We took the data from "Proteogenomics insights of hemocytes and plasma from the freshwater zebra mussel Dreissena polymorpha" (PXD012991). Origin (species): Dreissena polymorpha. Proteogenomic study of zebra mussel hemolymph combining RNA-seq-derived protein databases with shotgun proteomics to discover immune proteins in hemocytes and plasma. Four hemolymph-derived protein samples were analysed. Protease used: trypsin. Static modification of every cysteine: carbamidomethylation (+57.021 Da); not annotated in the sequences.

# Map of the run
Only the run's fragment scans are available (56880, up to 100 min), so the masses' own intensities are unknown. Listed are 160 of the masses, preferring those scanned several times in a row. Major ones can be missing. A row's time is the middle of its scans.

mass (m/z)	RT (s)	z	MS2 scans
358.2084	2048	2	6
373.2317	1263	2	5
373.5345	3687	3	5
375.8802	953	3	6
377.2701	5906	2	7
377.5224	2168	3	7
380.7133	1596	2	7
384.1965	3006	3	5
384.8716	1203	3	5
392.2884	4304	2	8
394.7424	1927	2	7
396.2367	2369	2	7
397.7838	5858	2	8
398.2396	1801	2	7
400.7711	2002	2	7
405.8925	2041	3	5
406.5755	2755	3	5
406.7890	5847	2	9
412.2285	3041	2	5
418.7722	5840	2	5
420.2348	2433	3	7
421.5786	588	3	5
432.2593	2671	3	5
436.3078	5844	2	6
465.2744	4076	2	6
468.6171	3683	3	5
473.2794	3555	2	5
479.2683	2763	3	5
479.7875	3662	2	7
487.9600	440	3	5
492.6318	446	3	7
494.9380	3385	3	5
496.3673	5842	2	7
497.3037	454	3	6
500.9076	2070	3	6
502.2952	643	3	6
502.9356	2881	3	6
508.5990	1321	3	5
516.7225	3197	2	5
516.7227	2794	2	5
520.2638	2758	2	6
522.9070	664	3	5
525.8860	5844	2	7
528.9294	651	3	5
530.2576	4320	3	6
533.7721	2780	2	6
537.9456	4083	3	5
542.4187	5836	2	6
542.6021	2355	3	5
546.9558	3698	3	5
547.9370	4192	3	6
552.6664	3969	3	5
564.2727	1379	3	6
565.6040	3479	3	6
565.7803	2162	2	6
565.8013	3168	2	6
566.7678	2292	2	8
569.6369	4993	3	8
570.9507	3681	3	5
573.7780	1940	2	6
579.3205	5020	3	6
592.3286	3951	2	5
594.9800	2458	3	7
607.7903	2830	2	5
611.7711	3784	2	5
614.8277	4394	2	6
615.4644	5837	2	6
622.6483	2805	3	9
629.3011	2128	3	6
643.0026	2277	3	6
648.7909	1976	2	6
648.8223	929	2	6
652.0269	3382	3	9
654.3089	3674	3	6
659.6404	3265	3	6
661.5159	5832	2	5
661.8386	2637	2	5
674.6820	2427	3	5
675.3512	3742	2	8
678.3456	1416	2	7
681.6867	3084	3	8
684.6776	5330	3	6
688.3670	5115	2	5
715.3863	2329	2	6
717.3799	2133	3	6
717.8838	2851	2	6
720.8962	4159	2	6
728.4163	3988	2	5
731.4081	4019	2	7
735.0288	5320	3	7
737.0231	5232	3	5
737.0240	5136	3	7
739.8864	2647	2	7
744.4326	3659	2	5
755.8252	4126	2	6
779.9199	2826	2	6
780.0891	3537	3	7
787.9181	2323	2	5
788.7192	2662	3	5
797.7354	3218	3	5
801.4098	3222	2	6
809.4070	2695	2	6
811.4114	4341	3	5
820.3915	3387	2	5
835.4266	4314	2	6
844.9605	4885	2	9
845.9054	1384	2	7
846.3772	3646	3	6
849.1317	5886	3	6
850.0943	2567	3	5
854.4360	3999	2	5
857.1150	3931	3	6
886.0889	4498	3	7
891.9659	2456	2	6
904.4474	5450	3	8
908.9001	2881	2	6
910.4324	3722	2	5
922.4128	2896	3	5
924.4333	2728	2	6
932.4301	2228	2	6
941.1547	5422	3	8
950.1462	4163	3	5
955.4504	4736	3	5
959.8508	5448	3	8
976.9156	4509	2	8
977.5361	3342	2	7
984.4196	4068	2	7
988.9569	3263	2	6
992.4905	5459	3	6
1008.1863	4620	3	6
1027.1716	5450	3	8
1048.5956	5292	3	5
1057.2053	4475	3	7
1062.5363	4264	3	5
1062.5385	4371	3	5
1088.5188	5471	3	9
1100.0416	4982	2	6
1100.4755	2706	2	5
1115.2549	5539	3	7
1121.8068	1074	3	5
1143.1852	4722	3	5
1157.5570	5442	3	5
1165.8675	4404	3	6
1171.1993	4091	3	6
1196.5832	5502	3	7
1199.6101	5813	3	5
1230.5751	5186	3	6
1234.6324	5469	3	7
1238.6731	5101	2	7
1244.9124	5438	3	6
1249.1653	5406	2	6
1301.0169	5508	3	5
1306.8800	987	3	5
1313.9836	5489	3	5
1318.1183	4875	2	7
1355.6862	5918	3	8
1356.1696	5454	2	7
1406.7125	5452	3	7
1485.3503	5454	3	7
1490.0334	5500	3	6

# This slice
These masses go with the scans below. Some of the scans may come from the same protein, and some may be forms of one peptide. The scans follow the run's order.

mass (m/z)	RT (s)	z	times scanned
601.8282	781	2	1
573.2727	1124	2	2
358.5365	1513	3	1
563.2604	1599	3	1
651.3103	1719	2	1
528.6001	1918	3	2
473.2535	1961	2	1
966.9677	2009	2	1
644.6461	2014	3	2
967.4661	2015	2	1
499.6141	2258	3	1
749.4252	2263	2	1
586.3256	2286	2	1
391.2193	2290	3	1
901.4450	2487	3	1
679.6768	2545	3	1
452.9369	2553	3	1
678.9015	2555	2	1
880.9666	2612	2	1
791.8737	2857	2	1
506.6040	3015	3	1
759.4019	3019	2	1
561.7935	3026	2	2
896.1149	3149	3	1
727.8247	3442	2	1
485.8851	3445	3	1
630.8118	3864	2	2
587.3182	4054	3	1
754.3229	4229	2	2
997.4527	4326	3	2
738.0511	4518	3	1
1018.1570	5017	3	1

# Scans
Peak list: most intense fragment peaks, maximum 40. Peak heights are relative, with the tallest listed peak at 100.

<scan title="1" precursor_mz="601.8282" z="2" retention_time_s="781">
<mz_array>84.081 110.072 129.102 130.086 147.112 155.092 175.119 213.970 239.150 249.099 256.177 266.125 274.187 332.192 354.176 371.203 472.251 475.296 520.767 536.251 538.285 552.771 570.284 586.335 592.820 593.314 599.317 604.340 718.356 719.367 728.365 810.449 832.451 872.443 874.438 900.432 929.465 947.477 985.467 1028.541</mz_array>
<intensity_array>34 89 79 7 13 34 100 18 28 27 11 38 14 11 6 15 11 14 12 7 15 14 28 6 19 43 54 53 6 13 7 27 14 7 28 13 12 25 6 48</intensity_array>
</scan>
Rank 1: VRDLDETAKR
Reliability: almost certain, 99%
Competing matches: nothing close
From: SH3 domain-containing protein (DPMN_194384, A0A9D3XYY4)
Identified fragments: K-NH3 immonium 84.081, y1 175.119, b2-NH3 239.150, b2 256.177, b3-NH3 354.176, b3 371.203, y4 475.296, y5-H2O 586.335, precursor-H2O 2+ 592.820, precursor-NH3 2+ 593.314, b5 599.317, y5 604.340, y6 719.367, b6 728.365, y7 832.451, a8 872.443, b8 900.432, y8-H2O 929.465, y8 947.477, b9 1028.541

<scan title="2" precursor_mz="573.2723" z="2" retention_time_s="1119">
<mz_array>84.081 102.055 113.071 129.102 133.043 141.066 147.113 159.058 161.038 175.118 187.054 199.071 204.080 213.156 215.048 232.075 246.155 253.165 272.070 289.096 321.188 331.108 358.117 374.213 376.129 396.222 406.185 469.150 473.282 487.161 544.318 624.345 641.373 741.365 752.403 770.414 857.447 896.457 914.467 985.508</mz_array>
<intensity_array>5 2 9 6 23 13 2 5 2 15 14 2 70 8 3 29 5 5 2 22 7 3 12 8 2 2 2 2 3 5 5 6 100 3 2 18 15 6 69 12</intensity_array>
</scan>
Rank 1: CAGSEPAVQAR
Reliability: almost certain, 99%
Competing matches: nothing close
From: SH3 domain-containing protein (DPMN_194384, A0A9D3XYY4)
Identified fragments: E immonium 102.055, a1 133.043, y1 175.118, a2 204.080, b2 232.075, y2 246.155, b3 289.096, y6 2+ 321.188, b4-H2O 358.117, y3 374.213, b4 376.129, internal-PAVQ 396.222, y4 473.282, b5-H2O 487.161, y5 544.318, y6-NH3 624.345, y6 641.373, y7-H2O 752.403, y7 770.414, y8 857.447, y9-H2O 896.457, y9 914.467, y10 985.508

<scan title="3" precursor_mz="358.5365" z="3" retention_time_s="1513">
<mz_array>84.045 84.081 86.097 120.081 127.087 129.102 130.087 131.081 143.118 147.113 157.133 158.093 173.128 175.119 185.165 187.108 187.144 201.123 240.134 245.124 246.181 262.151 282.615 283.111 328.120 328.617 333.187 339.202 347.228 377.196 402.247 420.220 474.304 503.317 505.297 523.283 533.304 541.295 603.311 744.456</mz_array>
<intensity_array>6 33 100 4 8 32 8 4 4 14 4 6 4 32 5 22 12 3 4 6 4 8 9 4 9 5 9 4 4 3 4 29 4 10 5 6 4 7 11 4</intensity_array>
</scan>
Rank 1: KLDPSLSASR
Reliability: almost certain, 99%
Competing matches: nothing close
From: SH3 domain-containing protein (DPMN_194384, A0A9D3XYY4)
Identified fragments: K-NH3 immonium 84.081, L/I immonium 86.097, y1-NH3 158.093, internal-SL-CO 173.128, y1 175.119, internal-SL 201.123, y2-NH3 245.124, y2 262.151, y3 333.187, b3-H2O 339.202, y4 420.220, b5-H2O 523.283, y5 533.304, b5 541.295, y6-NH3 603.311

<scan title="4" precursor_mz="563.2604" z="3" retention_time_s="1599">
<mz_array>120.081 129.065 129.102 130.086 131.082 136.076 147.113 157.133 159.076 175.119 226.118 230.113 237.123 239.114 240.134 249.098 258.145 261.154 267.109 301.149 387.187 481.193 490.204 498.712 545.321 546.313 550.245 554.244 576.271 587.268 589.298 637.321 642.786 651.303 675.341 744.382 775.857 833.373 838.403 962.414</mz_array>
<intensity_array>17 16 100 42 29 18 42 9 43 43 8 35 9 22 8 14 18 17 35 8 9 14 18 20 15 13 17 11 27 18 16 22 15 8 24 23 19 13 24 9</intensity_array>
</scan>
Rank 1: HEDFDRAIDGQQEK
Reliability: highly likely, 90%
Competing matches: nothing close
From: SH3 domain-containing protein (DPMN_194384, A0A9D3XYY4)
Identified fragments: F immonium 120.081, y1-H2O 129.102, y1-NH3 130.086, y1 147.113, a2 239.114, b2-H2O 249.098, y2-H2O 258.145, b2 267.109, y3-NH3 387.187, b9 2+ 550.245, y5 589.298, b11 2+ 642.786, y13 2+ 775.857

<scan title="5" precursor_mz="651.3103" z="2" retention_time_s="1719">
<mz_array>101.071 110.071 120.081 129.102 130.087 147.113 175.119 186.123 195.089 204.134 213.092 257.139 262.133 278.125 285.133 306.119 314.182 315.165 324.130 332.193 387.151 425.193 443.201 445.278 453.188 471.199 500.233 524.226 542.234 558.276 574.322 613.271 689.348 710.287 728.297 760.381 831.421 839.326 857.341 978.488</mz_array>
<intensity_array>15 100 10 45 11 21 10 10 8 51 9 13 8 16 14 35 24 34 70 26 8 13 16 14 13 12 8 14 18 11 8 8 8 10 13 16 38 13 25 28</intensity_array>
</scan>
Rank 1: EGHFAADEIQGK
Reliability: almost certain, 99%
Competing matches: nothing close
From: SH3 domain-containing protein (DPMN_194384, A0A9D3XYY4)
Identified fragments: Q immonium 101.071, H immonium 110.071, F immonium 120.081, y1-H2O 129.102, y1-NH3 130.087, y1 147.113, y2-H2O 186.123, internal-GH 195.089, y2 204.134, internal-HF-CO 257.139, internal-HF 285.133, b3-H2O 306.119, y3-H2O 314.182, y3-NH3 315.165, b3 324.130, y3 332.193, internal-AADE 387.151, a4 443.201, y4 445.278, b4-H2O 453.188, b4 471.199, b5-H2O 524.226, b5 542.234, y10 2+ 558.276, y5 574.322, b6 613.271, y6 689.348, b7-H2O 710.287, b7 728.297, y7 760.381, y8 831.421, b8-H2O 839.326, b8 857.341, y9 978.488

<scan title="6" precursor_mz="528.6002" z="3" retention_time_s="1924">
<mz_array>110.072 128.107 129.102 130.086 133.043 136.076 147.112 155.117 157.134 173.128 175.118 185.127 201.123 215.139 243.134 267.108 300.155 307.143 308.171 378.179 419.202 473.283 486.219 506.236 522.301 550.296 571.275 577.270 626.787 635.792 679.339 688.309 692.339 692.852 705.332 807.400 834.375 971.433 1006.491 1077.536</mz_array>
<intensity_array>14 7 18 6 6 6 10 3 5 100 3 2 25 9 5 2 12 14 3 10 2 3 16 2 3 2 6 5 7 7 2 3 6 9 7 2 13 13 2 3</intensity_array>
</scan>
Rank 1: TVIEGLHEQAQACK
Reliability: almost certain, 99%
Competing matches: nothing close
From: SH3 domain-containing protein (DPMN_194384, A0A9D3XYY4)
Identified fragments: H immonium 110.072, y1-H2O 129.102, y1-NH3 130.086, C(cam) immonium 133.043, y1 147.112, a2 173.128, b2 201.123, internal-IE-CO 215.139, internal-IE 243.134, internal-HE 267.108, internal-IEG 300.155, y2 307.143, internal-GLH 308.171, y3 378.179, y8 2+ 486.219, y4 506.236, y10 2+ 571.275, y5 577.270, y11-H2O 2+ 626.787, y11 2+ 635.792, y6-NH3 688.309, y12 2+ 692.339, y6 705.332, y7 834.375, y8 971.433

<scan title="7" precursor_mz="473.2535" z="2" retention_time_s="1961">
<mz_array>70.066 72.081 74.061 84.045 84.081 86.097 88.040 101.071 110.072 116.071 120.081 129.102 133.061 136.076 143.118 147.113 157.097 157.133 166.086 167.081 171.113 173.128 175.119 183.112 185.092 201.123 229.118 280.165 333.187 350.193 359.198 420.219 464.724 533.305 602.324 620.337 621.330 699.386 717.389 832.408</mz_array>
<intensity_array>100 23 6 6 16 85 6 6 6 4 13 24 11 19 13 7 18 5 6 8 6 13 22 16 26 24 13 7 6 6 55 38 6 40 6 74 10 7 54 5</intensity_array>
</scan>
Relative to scan 3, the neutral mass is about 128.10 Da lighter. Shared peaks include scan 3's y1, y3, y4 and y5.
Rank 1: LDPSLSASR
Reliability: almost certain, 99%
Competing matches: nothing close
From: SH3 domain-containing protein (DPMN_194384, A0A9D3XYY4)
Identified fragments: P immonium 70.066, L/I immonium 86.097, D immonium 88.040, internal-PS-CO 157.097, internal-PS-H2O 167.081, y1 175.119, internal-PS 185.092, a2 201.123, b2 229.118, y3 333.187, y7-H2O 2+ 350.193, y7 2+ 359.198, y4 420.219, y5 533.305, y6-H2O 602.324, y6 620.337, y7 717.389, y8 832.408

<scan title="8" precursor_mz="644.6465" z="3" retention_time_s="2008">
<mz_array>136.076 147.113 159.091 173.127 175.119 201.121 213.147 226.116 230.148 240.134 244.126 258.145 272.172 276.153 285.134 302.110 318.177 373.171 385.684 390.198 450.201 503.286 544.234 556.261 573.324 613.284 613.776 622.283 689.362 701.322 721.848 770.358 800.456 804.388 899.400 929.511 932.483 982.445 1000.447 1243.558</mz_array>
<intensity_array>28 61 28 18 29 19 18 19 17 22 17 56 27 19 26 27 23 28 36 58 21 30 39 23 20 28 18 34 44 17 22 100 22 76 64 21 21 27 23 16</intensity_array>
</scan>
Rank 1: FHRDVDETKDWINEK
Reliability: almost certain, 99%
Competing matches: nothing close
From: SH3 domain-containing protein (DPMN_194384, A0A9D3XYY4)
Identified fragments: y1 147.113, W immonium 159.091, internal-TK 230.148, y2-H2O 258.145, y2 276.153, b2 285.134, y3-NH3 373.171, b6 2+ 385.684, y3 390.198, b7 2+ 450.201, y4 503.286, b4 556.261, b10-H2O 2+ 613.284, b10-NH3 2+ 613.776, b10 2+ 622.283, y5 689.362, b6 770.358, y6 804.388, b7 899.400, y7 932.483, b8-H2O 982.445, b8 1000.447, b10 1243.558

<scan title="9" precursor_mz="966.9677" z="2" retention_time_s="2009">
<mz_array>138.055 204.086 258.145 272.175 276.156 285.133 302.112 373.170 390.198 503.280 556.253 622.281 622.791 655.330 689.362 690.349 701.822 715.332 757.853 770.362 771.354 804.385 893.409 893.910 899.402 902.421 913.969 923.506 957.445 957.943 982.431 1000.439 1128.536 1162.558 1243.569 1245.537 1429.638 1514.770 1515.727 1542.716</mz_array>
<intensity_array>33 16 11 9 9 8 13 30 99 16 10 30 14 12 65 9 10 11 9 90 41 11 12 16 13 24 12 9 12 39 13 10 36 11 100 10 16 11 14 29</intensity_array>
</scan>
Rank 1: FHRDVDETKDWINEK isolated at M+1
Reliability: almost certain, 99%
Competing matches: nothing close
From: SH3 domain-containing protein (DPMN_194384, A0A9D3XYY4)
Identified fragments: y2-H2O 258.145, y2 276.156, b2 285.133, internal-DW 302.112, y3-NH3 373.170, y3 390.198, y4 503.280, b4 556.253, b10 2+ 622.281, b5 655.330, y5 689.362, b11 2+ 715.332, b6 770.362, y6 804.385, b14 2+ 893.409, b14 2+ 13C 893.910, b7 899.402, precursor-H2O 2+ 957.445, precursor-NH3 2+ 957.943, b8-H2O 982.431, b8 1000.439, b9 1128.536, y9 1162.558, b10 1243.569, b11 1429.638, b12 1542.716

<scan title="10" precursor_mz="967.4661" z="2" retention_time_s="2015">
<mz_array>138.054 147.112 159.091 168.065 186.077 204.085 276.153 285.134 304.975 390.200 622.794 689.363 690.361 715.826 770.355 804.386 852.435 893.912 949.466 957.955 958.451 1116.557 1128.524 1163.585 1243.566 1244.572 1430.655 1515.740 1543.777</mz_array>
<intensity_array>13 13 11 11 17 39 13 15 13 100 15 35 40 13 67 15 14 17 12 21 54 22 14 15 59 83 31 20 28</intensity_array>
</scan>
Rank 1: FHRDVDETKDWINEK isolated at M+2
Reliability: almost certain, 99%
Competing matches: nothing close
From: SH3 domain-containing protein (DPMN_194384, A0A9D3XYY4)
Identified fragments: y1 147.112, W immonium 159.091, y2 276.153, b2 285.134, y3 390.200, y5 689.363, y5 13C 690.361, b6 770.355, y6 804.386, precursor-NH3 2+ 957.955, precursor-NH3 2+ 13C 958.451, b9 1128.524, b10 1243.566, b10 13C 1244.572

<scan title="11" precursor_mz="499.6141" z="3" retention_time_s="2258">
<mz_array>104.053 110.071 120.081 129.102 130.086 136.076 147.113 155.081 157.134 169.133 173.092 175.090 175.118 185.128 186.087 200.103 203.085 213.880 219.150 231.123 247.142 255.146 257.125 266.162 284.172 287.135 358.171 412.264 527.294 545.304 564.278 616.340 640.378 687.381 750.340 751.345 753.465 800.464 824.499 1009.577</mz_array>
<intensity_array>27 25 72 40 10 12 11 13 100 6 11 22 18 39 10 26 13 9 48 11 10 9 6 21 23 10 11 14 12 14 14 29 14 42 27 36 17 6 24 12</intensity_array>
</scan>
Rank 1: ALMATGQALIDKHK
Reliability: almost certain, 99%
Competing matches: nothing close
From: SH3 domain-containing protein (DPMN_194384, A0A9D3XYY4)
Identified fragments: M immonium 104.053, H immonium 110.071, y1-H2O 129.102, y1-NH3 130.086, y1 147.113, a2 157.134, b2 185.128, y4-H2O 2+ 255.146, internal-GQA 257.125, y2-H2O 266.162, y2 284.172, internal-TGQ 287.135, internal-ATGQ 358.171, y3 412.264, y4 527.294, y5 640.378, y6 753.465, y7 824.499, y9 1009.577
Looks chimeric with: GAALAAAVAER, 2+, precursor 500.28. Ions: y1 175.118, b3 200.103, y5 545.304, y6 616.340, y7 687.381, y8 800.464

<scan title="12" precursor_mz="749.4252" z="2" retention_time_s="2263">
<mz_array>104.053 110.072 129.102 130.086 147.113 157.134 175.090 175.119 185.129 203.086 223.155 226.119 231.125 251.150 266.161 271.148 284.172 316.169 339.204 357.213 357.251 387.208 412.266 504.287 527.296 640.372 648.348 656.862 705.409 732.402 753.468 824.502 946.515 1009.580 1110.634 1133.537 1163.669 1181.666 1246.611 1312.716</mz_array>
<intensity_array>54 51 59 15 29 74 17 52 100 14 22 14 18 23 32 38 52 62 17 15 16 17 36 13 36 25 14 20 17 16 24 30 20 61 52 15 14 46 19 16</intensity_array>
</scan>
Rank 1: ALMATGQALIDKHK isolated at M+1
Reliability: highly likely, 90%
Competing matches: nothing close
From: SH3 domain-containing protein (DPMN_194384, A0A9D3XYY4)
Identified fragments: M immonium 104.053, H immonium 110.072, y1-H2O 129.102, y1-NH3 130.086, y1 147.113, a2 157.134, internal-MA-CO 175.090, b2 185.129, internal-MA 203.086, y2-H2O 266.161, y2 284.172, b3 316.169, internal-IDK 357.213, b4 387.208, y3 412.266, y4 527.296, y5 640.372, y12-NH3 2+ 648.348, y12 2+ 656.862, y6 753.468, y7 824.502, y9 1009.580, y10 1110.634, y11-H2O 1163.669, y11 1181.666, y12 1312.716

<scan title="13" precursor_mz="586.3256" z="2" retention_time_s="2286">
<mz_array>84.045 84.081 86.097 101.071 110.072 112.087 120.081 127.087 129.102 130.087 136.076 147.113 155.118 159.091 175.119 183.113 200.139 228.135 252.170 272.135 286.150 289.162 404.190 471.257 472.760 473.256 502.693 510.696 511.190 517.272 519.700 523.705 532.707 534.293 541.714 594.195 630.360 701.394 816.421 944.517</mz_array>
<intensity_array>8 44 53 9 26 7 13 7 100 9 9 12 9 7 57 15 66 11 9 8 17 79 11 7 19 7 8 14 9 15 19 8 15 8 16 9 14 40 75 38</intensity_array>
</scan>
Rank 1: NLKDALIDNR
Reliability: almost certain, 99%
Competing matches: nothing close
From: SH3 domain-containing protein (DPMN_194384, A0A9D3XYY4)
Identified fragments: K-NH3 immonium 84.081, L/I immonium 86.097, R-NH3 immonium 112.087, y1 175.119, a2 200.139, b2 228.135, y2-NH3 272.135, y2 289.162, y3 404.190, b4 471.257, y8 2+ 472.760, y4 517.272, y5 630.360, y6 701.394, y7 816.421, y8 944.517

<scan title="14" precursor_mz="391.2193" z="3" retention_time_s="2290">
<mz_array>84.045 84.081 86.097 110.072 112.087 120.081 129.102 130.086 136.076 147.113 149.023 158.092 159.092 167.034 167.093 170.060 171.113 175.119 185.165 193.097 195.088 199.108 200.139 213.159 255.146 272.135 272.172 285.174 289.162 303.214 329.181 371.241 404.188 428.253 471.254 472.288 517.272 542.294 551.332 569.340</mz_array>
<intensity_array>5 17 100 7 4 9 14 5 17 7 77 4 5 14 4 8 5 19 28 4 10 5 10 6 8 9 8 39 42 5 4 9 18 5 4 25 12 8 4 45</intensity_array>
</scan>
Same neutral mass as scan 13, in a different charge state and at about the same time. The peaks in common include scan 13's b4, y1, y2, y3 and y4.
Rank 1: NLKDALIDNR
Reliability: almost certain, 99%
Competing matches: nothing close
From: SH3 domain-containing protein (DPMN_194384, A0A9D3XYY4)
Identified fragments: K-NH3 immonium 84.081, L/I immonium 86.097, R-NH3 immonium 112.087, y1-NH3 158.092, y1 175.119, a2 200.139, y2-NH3 272.135, y2 289.162, y3 404.188, internal-LKDA 428.253, b4 471.254, y4 517.272, b5 542.294

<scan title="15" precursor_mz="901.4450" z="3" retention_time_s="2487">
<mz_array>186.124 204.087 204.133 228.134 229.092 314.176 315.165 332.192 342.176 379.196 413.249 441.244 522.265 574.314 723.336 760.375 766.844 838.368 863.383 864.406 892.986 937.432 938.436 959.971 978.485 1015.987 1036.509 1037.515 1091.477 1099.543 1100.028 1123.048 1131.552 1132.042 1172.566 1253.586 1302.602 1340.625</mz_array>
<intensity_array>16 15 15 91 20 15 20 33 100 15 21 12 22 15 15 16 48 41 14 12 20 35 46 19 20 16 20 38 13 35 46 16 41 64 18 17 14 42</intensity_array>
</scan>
Against scan 5, the neutral mass is about 1400.71 Da heavier. The peaks in common include that scan's y2, y3, y5, y7 and y9.
Rank 1: INNVSQQGTAM[Oxidation]IKEGHFAADEIQGK
Reliability: highly likely, 90%
Competing matches: nothing close
From: SH3 domain-containing protein (DPMN_194384, A0A9D3XYY4)
Identified fragments: y2-H2O 186.124, y2 204.133, b2 228.134, y3-NH3 315.165, y3 332.192, b3 342.176, a4 413.249, b4 441.244, y5 574.314, y7 760.375, y18 2+ 959.971, y9 978.485, y21-CH4SO 2+ 1099.543, y21 2+ 1131.552, y11 1172.566

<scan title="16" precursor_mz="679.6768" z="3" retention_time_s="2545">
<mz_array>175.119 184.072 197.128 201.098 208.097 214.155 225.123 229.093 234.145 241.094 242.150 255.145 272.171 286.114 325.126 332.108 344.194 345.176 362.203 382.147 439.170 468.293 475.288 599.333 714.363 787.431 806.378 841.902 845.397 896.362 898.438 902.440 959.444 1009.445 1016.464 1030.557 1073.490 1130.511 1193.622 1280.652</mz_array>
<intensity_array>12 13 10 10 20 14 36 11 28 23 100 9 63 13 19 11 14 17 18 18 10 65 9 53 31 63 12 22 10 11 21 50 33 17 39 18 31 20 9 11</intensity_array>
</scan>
Rank 1: LQIASDESYKDPTNIQSK
Reliability: almost certain, 99%
Competing matches: nothing close
From: SH3 domain-containing protein (DPMN_194384, A0A9D3XYY4)
Identified fragments: a2 214.155, b2-NH3 225.123, y2 234.145, b2 242.150, internal-SDE 332.108, y3-H2O 344.194, y3-NH3 345.176, y3 362.203, y4 475.288, y7 787.431, y14 2+ 806.378, y15 2+ 841.902, y16 2+ 898.438, y9 1030.557, y10 1193.622, y11 1280.652
Looks chimeric with: GGGGGGGGGMDMPVPR, 2+, precursor 679.80. Ions: y1 175.119, b4 229.093, y2 272.171, b5 286.114, y4 468.293, y5 599.333, y6 714.363, y7 845.397, y9 959.444, y10 1016.464, y11 1073.490, y12 1130.511

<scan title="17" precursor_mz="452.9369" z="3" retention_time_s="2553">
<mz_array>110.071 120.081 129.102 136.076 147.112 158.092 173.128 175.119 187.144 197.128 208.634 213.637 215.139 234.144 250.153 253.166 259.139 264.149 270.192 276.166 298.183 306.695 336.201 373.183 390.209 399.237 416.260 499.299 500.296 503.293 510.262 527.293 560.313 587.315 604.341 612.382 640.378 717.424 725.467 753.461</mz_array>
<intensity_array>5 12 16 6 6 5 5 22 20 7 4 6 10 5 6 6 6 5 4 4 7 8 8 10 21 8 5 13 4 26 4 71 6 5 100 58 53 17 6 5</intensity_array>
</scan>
Rank 1: IREQIITLNTR
Reliability: almost certain, 99%
Competing matches: nothing close
From: SH3 domain-containing protein (DPMN_194384, A0A9D3XYY4)
Identified fragments: y1-NH3 158.092, y1 175.119, internal-IT-CO 187.144, internal-IT-H2O 197.128, internal-IT 215.139, b2-NH3 253.166, y2-NH3 259.139, b4 2+ 264.149, b2 270.192, y2 276.166, y3-NH3 373.183, y3 390.209, b3 399.237, a4 499.299, y4 503.293, b4-NH3 510.262, b4 527.293, y5-NH3 587.315, y5 604.341, a5 612.382, b5 640.378, y6 717.424, a6 725.467, b6 753.461

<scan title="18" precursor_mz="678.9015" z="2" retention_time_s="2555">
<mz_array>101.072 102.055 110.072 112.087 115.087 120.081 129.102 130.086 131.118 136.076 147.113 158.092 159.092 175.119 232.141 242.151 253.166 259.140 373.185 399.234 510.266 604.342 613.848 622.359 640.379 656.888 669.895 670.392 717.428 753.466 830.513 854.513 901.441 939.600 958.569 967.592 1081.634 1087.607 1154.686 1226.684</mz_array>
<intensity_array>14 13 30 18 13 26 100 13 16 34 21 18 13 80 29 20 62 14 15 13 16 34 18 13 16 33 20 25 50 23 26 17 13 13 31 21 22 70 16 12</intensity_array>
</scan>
The same neutral mass as scan 17, in a different charge state and at about the same time. Shared peaks include that scan's b3, b5, b6, y1, y5 and y6.
Rank 1: IREQIITLNTR
Reliability: almost certain, 99%
Competing matches: nothing close
From: SH3 domain-containing protein (DPMN_194384, A0A9D3XYY4)
Identified fragments: Q immonium 101.072, E immonium 102.055, R-NH3 immonium 112.087, y1-NH3 158.092, y1 175.119, internal-QI 242.151, b2-NH3 253.166, y2-NH3 259.140, y3-NH3 373.185, b3 399.234, b4-NH3 510.266, y5 604.342, y10-NH3 2+ 613.848, y10 2+ 622.359, b5 640.379, precursor-H2O 2+ 669.895, precursor-NH3 2+ 670.392, y6 717.428, b6 753.466, y7 830.513, b7 854.513, a8 939.600, y8 958.569, b8 967.592, b9 1081.634, y9 1087.607, y10-NH3 1226.684

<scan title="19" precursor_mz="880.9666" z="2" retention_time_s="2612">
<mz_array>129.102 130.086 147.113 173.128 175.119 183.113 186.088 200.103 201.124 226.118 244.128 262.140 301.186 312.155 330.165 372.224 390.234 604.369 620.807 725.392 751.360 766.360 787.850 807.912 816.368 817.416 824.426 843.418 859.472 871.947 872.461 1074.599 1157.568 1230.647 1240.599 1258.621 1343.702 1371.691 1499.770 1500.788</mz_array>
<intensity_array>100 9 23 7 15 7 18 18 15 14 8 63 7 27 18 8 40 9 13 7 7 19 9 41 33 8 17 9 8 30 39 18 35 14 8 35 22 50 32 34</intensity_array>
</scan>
Rank 1: ISELEDRWQTLKDK
Reliability: almost certain, 99%
Competing matches: nothing close
From: SH3 domain-containing protein (DPMN_194384, A0A9D3XYY4)
Identified fragments: y1-H2O 129.102, y1-NH3 130.086, y1 147.113, a2 173.128, b2-H2O 183.113, b2 201.124, y2-H2O 244.128, y2 262.140, b3-H2O 312.155, b3 330.165, y3-H2O 372.224, y3 390.234, y5 604.369, b10-H2O 2+ 620.807, b13 2+ 807.912, y13 2+ 824.426, b7 843.418, precursor-H2O 2+ 871.947, precursor-NH3 2+ 872.461, y8 1074.599, b9 1157.568, b10-H2O 1240.599, b10 1258.621, a11 1343.702, b11 1371.691, b12 1499.770

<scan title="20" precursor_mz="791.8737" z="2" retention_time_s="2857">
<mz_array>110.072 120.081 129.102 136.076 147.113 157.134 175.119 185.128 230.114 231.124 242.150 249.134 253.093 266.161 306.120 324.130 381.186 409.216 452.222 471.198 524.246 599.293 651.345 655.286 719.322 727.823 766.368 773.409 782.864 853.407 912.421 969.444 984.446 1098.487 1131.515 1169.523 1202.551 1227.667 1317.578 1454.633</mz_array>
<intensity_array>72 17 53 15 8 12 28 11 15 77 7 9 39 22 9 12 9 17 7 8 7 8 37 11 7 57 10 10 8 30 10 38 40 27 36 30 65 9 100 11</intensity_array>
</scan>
Rank 1: KHDAFMSDLEAYR
Reliability: almost certain, 99%
Competing matches: nothing close
From: SH3 domain-containing protein (DPMN_194384, A0A9D3XYY4)
Identified fragments: H immonium 110.072, F immonium 120.081, Y immonium 136.076, y1 175.119, b2-NH3 249.134, internal-HD 253.093, b2 266.161, internal-HDA 324.130, b3 381.186, y3 409.216, b4 452.222, internal-HDAF 471.198, b5 599.293, y5 651.345, y12 2+ 727.823, y6 766.368, precursor-H2O 2+ 782.864, y7 853.407, y8 984.446, y9 1131.515, y10 1202.551, y11 1317.578, y12 1454.633

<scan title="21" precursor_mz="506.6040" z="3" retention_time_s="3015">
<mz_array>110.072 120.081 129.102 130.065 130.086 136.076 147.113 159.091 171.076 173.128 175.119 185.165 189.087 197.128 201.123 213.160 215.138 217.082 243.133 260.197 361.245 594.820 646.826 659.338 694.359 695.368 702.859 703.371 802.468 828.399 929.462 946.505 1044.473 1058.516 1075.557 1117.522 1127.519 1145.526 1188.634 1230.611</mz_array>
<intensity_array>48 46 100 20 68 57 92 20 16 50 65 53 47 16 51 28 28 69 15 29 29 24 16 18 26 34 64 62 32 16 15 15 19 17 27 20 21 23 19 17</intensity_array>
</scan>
Relative to scan 19, the neutral mass is about 243.13 Da lighter. The peaks in common include that scan's b2 and y1. Moved by the same mass, divided by the ion's charge: scan 19's y5 to 361.245 (y3 here), y13 2+ to 702.859 (y11 2+ here).
Rank 1: ISELEDRWQTLK
Reliability: almost certain, 99%
Competing matches: nothing close
From: SH3 domain-containing protein (DPMN_194384, A0A9D3XYY4)
Identified fragments: y1-H2O 129.102, y1-NH3 130.086, y1 147.113, W immonium 159.091, a2 173.128, b2 201.123, y2 260.197, y3 361.245, y9 2+ 594.820, y10 2+ 659.338, y11 2+ 702.859, y7 946.505, y8-NH3 1058.516, y8 1075.557, y9 1188.634

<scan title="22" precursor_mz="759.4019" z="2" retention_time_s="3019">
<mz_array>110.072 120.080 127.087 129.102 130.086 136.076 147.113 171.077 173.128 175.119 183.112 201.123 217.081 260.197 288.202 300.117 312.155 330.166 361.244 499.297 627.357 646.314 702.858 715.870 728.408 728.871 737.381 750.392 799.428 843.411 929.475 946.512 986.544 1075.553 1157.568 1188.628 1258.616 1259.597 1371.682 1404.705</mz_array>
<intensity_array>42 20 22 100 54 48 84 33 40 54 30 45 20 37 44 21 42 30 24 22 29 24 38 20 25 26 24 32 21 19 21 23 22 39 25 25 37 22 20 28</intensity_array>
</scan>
Same neutral mass as scan 21, in a different charge state and at about the same time. Shared peaks include scan 21's b2, y1, y2, y3, y7, y8, y9 and y11 2+.
Rank 1: ISELEDRWQTLK
Reliability: almost certain, 99%
Competing matches: nothing close
From: SH3 domain-containing protein (DPMN_194384, A0A9D3XYY4)
Identified fragments: y1-H2O 129.102, y1-NH3 130.086, y1 147.113, a2 173.128, b2-H2O 183.112, b2 201.123, internal-SE 217.081, y2 260.197, b3-H2O 312.155, b3 330.166, y3 361.244, y11 2+ 702.858, precursor-H2O 2+ 750.392, b7 843.411, y7-NH3 929.475, y7 946.512, y8 1075.553, b9 1157.568, y9 1188.628, b10 1258.616, b11 1371.682, y11 1404.705

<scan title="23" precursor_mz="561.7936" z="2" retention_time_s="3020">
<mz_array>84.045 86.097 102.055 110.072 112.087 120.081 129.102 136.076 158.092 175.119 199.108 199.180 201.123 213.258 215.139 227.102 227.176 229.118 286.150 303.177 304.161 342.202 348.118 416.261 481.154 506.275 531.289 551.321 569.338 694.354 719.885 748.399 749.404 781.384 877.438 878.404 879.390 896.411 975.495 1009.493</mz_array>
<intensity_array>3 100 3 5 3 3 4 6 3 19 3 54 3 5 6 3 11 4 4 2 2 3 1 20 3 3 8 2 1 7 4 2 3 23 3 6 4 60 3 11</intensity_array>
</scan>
Rank 1: LLDSYDLQR
Reliability: almost certain, 99%
Competing matches: nothing close
From: SH3 domain-containing protein (DPMN_194384, A0A9D3XYY4)
Identified fragments: Q-NH3 immonium 84.045, L/I immonium 86.097, R-NH3 immonium 112.087, Y immonium 136.076, y1-NH3 158.092, y1 175.119, a2 199.180, internal-LD-CO 201.123, b2 227.176, internal-LD 229.118, y2-NH3 286.150, y2 303.177, b3 342.202, y3 416.261, internal-DSYD 481.154, y4 531.289, y5 694.354, y6 781.384, y7-H2O 878.404, y7-NH3 879.390, y7 896.411, y8 1009.493

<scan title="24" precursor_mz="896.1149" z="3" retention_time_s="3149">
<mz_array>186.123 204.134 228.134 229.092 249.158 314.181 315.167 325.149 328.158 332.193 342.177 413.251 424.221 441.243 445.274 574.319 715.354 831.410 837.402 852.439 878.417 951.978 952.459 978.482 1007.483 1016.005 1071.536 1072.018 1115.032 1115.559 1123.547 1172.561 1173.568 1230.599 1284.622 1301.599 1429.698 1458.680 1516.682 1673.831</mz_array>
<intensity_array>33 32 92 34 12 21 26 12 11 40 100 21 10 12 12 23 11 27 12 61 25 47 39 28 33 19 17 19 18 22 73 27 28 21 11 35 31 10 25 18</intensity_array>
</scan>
Against scan 15, this peptide measures about 15.99 Da lighter. Recurring here: scan 15's b2, b3, b4, y2, y3, y5, y9 and y11. Shifted by that mass, divided by the ion's charge: scan 15's y18 2+ to 951.978, y21 2+ to 1123.547.
Rank 1: INNVSQQGTAMIKEGHFAADEIQGK
Reliability: almost certain, 99%
Competing matches: nothing close
From: SH3 domain-containing protein (DPMN_194384, A0A9D3XYY4)
Identified fragments: y2-H2O 186.123, y2 204.134, b2 228.134, internal-NN 229.092, a3 314.181, y3-NH3 315.167, b3-NH3 325.149, y3 332.193, b3 342.177, a4 413.251, b4-NH3 424.221, b4 441.243, y4 445.274, y5 574.319, y13 2+ 715.354, y8 831.410, y18 2+ 951.978, y9 978.482, y19-NH3 2+ 1007.483, y19 2+ 1016.005, y20-NH3 2+ 1071.536, y21-NH3 2+ 1115.032, y10 1115.559, y21 2+ 1123.547, y11 1172.561, y11 13C 1173.568, y12 1301.599, y13 1429.698, y15 1673.831

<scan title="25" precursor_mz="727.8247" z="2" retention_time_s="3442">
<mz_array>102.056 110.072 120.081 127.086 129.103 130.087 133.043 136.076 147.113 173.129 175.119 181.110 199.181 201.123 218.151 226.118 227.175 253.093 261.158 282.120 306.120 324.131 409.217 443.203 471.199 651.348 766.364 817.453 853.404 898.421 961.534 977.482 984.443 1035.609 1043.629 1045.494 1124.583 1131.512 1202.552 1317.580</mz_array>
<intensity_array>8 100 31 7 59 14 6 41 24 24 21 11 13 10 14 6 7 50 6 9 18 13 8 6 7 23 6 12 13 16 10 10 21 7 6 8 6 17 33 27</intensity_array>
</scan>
Relative to scan 20, the neutral mass is about 128.10 Da lighter. Recurring here: scan 20's y3, y5, y6, y7, y8, y9, y10 and y11. Shifted by that mass: that scan's b3 to 253.093 (b2 here), b4 to 324.131 (b3 here), b5 to 471.199 (b4 here).
Rank 1: HDAFMSDLEAYR
Reliability: almost certain, 99%
Competing matches: nothing close
From: SH3 domain-containing protein (DPMN_194384, A0A9D3XYY4)
Identified fragments: E immonium 102.056, H immonium 110.072, F immonium 120.081, Y immonium 136.076, y1 175.119, b2 253.093, b3-H2O 306.120, b3 324.131, y3 409.217, a4 443.203, b4 471.199, y5 651.348, y6 766.364, y7 853.404, y8 984.443, y9 1131.512, y10 1202.552, y11 1317.580

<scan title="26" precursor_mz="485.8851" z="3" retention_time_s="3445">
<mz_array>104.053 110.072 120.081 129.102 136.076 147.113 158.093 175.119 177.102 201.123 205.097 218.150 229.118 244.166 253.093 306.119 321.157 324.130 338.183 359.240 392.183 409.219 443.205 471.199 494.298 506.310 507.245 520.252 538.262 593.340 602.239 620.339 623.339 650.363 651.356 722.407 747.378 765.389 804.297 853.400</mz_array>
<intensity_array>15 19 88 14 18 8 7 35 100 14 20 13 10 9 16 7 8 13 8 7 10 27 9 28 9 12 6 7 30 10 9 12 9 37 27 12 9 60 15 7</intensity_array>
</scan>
Rank 1: HDAFMSDLEAYR isolated at M+1
Reliability: almost certain, 99%
Competing matches: nothing close
From: SH3 domain-containing protein (DPMN_194384, A0A9D3XYY4)
Identified fragments: M immonium 104.053, H immonium 110.072, F immonium 120.081, Y immonium 136.076, y1-NH3 158.093, y1 175.119, internal-DL-CO 201.123, internal-DL 229.118, b2 253.093, b3-H2O 306.119, y2-NH3 321.157, b3 324.130, y2 338.183, y3 409.219, a4 443.205, b4 471.199, y4-H2O 520.252, y4 538.262, b5 602.239, b7 804.297, y7 853.400

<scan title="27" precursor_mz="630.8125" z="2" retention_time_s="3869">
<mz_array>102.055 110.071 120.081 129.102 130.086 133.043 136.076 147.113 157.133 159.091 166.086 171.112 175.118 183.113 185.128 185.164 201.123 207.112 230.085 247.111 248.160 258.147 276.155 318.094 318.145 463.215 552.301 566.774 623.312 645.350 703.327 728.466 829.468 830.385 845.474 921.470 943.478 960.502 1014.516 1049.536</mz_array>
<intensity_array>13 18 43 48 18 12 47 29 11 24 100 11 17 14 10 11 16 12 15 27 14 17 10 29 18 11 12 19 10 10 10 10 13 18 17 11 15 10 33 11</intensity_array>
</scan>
Rank 1: VM[Oxidation]ALYDYLEK
Reliability: almost certain, 99%
Competing matches: nothing close
From: SH3 domain-containing protein (DPMN_194384, A0A9D3XYY4)
Identified fragments: E immonium 102.055, y1-H2O 129.102, y1-NH3 130.086, Y immonium 136.076, y1 147.113, b2-CH4SO 183.113, b2 247.111, y2-H2O 258.147, y2 276.155, b3 318.145, internal-ALYD 463.215, y4 552.301, y6 830.385, b8-CH4SO 921.470, y7 943.478, y8 1014.516

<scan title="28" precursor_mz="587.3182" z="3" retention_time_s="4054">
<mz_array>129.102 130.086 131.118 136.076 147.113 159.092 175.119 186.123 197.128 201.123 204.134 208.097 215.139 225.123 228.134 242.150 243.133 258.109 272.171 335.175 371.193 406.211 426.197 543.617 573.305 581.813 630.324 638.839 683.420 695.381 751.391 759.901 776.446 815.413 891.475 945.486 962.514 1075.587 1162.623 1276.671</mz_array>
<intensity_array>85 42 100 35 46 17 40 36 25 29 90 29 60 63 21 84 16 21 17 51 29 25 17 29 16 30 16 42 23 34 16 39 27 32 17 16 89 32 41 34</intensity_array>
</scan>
Rank 1: LQELNSIADRLTAMGK
Reliability: almost certain, 99%
Competing matches: nothing close
From: SH3 domain-containing protein (DPMN_194384, A0A9D3XYY4)
Identified fragments: y1-H2O 129.102, y1-NH3 130.086, y1 147.113, y2-H2O 186.123, internal-LT-H2O 197.128, internal-SI 201.123, y2 204.134, internal-LT 215.139, b2-NH3 225.123, internal-LN 228.134, b2 242.150, internal-EL 243.133, internal-QE 258.109, y3 335.175, b3 371.193, y4 406.211, y11-NH3 2+ 573.305, y11 2+ 581.813, y12-NH3 2+ 630.324, y12 2+ 638.839, y13 2+ 695.381, y14-NH3 2+ 751.391, y14 2+ 759.901, y7 776.446, y15-NH3 2+ 815.413, y8 891.475, y9-NH3 945.486, y9 962.514, y10 1075.587, y11 1162.623, y12 1276.671

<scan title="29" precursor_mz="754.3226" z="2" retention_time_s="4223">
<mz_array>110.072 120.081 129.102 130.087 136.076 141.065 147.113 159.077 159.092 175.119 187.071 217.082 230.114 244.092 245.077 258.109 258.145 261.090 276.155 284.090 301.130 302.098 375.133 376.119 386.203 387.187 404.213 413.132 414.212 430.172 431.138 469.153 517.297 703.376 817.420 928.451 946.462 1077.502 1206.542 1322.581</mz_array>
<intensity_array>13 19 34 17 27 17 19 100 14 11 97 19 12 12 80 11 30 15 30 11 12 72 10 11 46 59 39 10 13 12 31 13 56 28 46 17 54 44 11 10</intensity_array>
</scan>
Rank 1: DADEMENWLQEK
Reliability: almost certain, 99%
Competing matches: nothing close
From: SH3 domain-containing protein (DPMN_194384, A0A9D3XYY4)
Identified fragments: y1-H2O 129.102, y1-NH3 130.087, y1 147.113, a2 159.077, W immonium 159.092, b2 187.071, internal-DE-CO 217.082, internal-QE-CO 230.114, internal-EN 244.092, internal-DE 245.077, internal-QE 258.109, y2-H2O 258.145, internal-EM 261.090, y2 276.155, b3-H2O 284.090, internal-NW 301.130, b3 302.098, internal-MEN 375.133, internal-DEM 376.119, y3-H2O 386.203, y3-NH3 387.187, y3 404.213, b4-H2O 413.132, internal-NWL 414.212, internal-ENW 430.172, b4 431.138, y4 517.297, y5 703.376, y6 817.420, y7-H2O 928.451, y7 946.462, y8 1077.502, y9 1206.542

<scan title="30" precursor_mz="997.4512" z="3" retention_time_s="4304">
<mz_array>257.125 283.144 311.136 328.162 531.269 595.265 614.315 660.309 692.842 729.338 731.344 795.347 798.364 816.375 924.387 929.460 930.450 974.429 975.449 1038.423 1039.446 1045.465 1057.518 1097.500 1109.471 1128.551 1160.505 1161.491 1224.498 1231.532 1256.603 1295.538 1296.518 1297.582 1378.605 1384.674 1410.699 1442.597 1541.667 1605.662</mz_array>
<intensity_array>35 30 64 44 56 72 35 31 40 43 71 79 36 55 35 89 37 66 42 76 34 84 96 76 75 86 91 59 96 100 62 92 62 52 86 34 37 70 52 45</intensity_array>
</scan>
Rank 1: KQDLEDSLQAQQYFADANEAESWM[Oxidation]R isolated at M+1
Reliability: highly likely, 90%
Competing matches: KQDLEDSLQAQQYFADANEAESW[Oxidation]MR isolated at M+1 - less likely, 5%
The site of the modification is ambiguous.
From: SH3 domain-containing protein (DPMN_194384, A0A9D3XYY4)
Identified fragments for the leading candidate: internal-QQ 257.125, internal-QAQ 328.162, y4-CH4SO 531.269, y4 595.265, b5 614.315, y5-CH4SO 660.309, b12 2+ 692.842, b6 729.338, y6-CH4SO 731.344, y6 795.347, b7-H2O 798.364, b7 816.375, y7 924.387, b8 929.460, y8-CH4SO 974.429, y8 1038.423, y9-CH4SO 1045.465, b9 1057.518, y9 1109.471, b10 1128.551, y10-CH4SO 1160.505, y10 1224.498, y11-CH4SO 1231.532, b11 1256.603, y11 1295.538, y12-CH4SO 1378.605, b12 1384.674, y12 1442.597, y13-CH4SO 1541.667, y13 1605.662

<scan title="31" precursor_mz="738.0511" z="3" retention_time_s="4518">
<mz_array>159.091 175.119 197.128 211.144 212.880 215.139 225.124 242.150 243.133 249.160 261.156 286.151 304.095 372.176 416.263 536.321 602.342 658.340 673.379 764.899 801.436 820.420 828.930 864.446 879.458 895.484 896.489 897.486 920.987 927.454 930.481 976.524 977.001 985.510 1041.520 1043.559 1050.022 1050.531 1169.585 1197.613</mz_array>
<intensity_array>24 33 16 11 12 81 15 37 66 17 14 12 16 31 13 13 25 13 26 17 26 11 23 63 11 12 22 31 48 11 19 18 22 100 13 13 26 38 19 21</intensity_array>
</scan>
Rank 1: LEELAQAREELEQAWIQR
Reliability: almost certain, 99%
Competing matches: nothing close
From: SH3 domain-containing protein (DPMN_194384, A0A9D3XYY4)
Identified fragments: W immonium 159.091, y1 175.119, a2 215.139, b2-H2O 225.124, internal-IQ 242.150, b2 243.133, y2-NH3 286.151, b3 372.176, y3 416.263, y4 602.342, y5 673.379, y12 2+ 764.899, y6 801.436, y13-NH3 2+ 820.420, y13 2+ 828.930, y14 2+ 864.446, y15 2+ 920.987, y7 930.481, y16-NH3 2+ 977.001, y16 2+ 985.510, y17-NH3 2+ 1041.520, y8 1043.559, y17 2+ 1050.022, y17 2+ 13C 1050.531, b10 1169.585

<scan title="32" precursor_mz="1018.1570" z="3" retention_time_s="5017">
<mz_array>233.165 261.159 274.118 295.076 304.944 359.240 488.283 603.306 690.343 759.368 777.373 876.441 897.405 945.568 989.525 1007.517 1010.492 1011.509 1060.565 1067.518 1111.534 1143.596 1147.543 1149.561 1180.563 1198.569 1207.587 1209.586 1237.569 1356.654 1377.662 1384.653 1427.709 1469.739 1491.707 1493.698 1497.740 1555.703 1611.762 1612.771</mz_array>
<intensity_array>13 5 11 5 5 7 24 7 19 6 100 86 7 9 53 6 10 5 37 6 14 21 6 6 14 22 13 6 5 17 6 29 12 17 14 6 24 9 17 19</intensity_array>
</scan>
Rank 1: FLSDYRDLTSWINSM[Oxidation]M[Oxidation]ALVSSDELAR
Reliability: highly likely, 90%
Competing matches: nothing close
From: SH3 domain-containing protein (DPMN_194384, A0A9D3XYY4)
Identified fragments: a2 233.165, b2 261.159, internal-SW 274.118, internal-M[Oxidation]M[Oxidation] 295.076, y3 359.240, y4 488.283, y5 603.306, y6 690.343, y7-H2O 759.368, y7 777.373, y8 876.441, b7 897.405, y9 989.525, b8 1010.492, y10 1060.565, b9 1111.534, y11-CH4SO 1143.596, b10-H2O 1180.563, b10 1198.569, y11 1207.587, a11 1356.654, y13-CH4SO 1377.662, b11 1384.653, a12 1469.739, y14-CH4SO 1491.707, b12 1497.740, y14 1555.703, b13 1611.762, b13 13C 1612.771

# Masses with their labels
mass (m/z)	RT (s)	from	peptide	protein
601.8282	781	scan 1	VRDLDETAKR	SH3 domain-containing protein (A0A9D3XYY4)
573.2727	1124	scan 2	CAGSEPAVQAR	SH3 domain-containing protein (A0A9D3XYY4)
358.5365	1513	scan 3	KLDPSLSASR	SH3 domain-containing protein (A0A9D3XYY4)
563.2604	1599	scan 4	HEDFDRAIDGQQEK	SH3 domain-containing protein (A0A9D3XYY4)
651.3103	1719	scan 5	EGHFAADEIQGK	SH3 domain-containing protein (A0A9D3XYY4)
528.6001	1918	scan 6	TVIEGLHEQAQACK	SH3 domain-containing protein (A0A9D3XYY4)
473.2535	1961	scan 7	LDPSLSASR	SH3 domain-containing protein (A0A9D3XYY4)
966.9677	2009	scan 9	FHRDVDETKDWINEK isolated at M+1	SH3 domain-containing protein (A0A9D3XYY4)
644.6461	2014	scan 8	FHRDVDETKDWINEK	SH3 domain-containing protein (A0A9D3XYY4)
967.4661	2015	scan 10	FHRDVDETKDWINEK isolated at M+2	SH3 domain-containing protein (A0A9D3XYY4)
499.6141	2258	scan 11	ALMATGQALIDKHK	SH3 domain-containing protein (A0A9D3XYY4)
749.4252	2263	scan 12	ALMATGQALIDKHK isolated at M+1	SH3 domain-containing protein (A0A9D3XYY4)
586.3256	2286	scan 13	NLKDALIDNR	SH3 domain-containing protein (A0A9D3XYY4)
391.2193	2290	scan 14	NLKDALIDNR	SH3 domain-containing protein (A0A9D3XYY4)
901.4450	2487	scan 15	INNVSQQGTAM[Oxidation]IKEGHFAADEIQGK	SH3 domain-containing protein (A0A9D3XYY4)
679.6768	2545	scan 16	LQIASDESYKDPTNIQSK	SH3 domain-containing protein (A0A9D3XYY4)
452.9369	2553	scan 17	IREQIITLNTR	SH3 domain-containing protein (A0A9D3XYY4)
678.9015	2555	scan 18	IREQIITLNTR	SH3 domain-containing protein (A0A9D3XYY4)
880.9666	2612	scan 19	ISELEDRWQTLKDK	SH3 domain-containing protein (A0A9D3XYY4)
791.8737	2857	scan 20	KHDAFMSDLEAYR	SH3 domain-containing protein (A0A9D3XYY4)
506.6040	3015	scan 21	ISELEDRWQTLK	SH3 domain-containing protein (A0A9D3XYY4)
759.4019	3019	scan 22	ISELEDRWQTLK	SH3 domain-containing protein (A0A9D3XYY4)
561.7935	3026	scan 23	LLDSYDLQR	SH3 domain-containing protein (A0A9D3XYY4)
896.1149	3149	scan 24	INNVSQQGTAMIKEGHFAADEIQGK	SH3 domain-containing protein (A0A9D3XYY4)
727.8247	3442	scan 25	HDAFMSDLEAYR	SH3 domain-containing protein (A0A9D3XYY4)
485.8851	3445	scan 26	HDAFMSDLEAYR isolated at M+1	SH3 domain-containing protein (A0A9D3XYY4)
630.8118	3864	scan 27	VM[Oxidation]ALYDYLEK	SH3 domain-containing protein (A0A9D3XYY4)
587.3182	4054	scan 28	LQELNSIADRLTAMGK	SH3 domain-containing protein (A0A9D3XYY4)
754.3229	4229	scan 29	DADEMENWLQEK	SH3 domain-containing protein (A0A9D3XYY4)
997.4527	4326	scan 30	KQDLEDSLQAQQYFADANEAESWM[Oxidation]R isolated at M+1 (site uncertain)	SH3 domain-containing protein (A0A9D3XYY4)
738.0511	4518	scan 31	LEELAQAREELEQAWIQR	SH3 domain-containing protein (A0A9D3XYY4)
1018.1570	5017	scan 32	FLSDYRDLTSWINSM[Oxidation]M[Oxidation]ALVSSDELAR	SH3 domain-containing protein (A0A9D3XYY4)

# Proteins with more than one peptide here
- Scans 1, 2, 3, 4, 5, 6, 7, 8, 9, 10, 11, 12, 13, 14, 15, 16, 17, 18, 19, 20, 21, 22, 23, 24, 25, 26, 27, 28, 29, 30, 31 and 32: 24 peptides of SH3 domain-containing protein (DPMN_194384, A0A9D3XYY4). These scans cover residues 451-489, 494-518, 542-568, 583-592, 634-643, 737-752, 759-769, 793-807, 844-853, 988-1022, 1073-1090, 1138-1151, 1186-1195, 1210-1239 and 1259-1283 of its 1925 residues.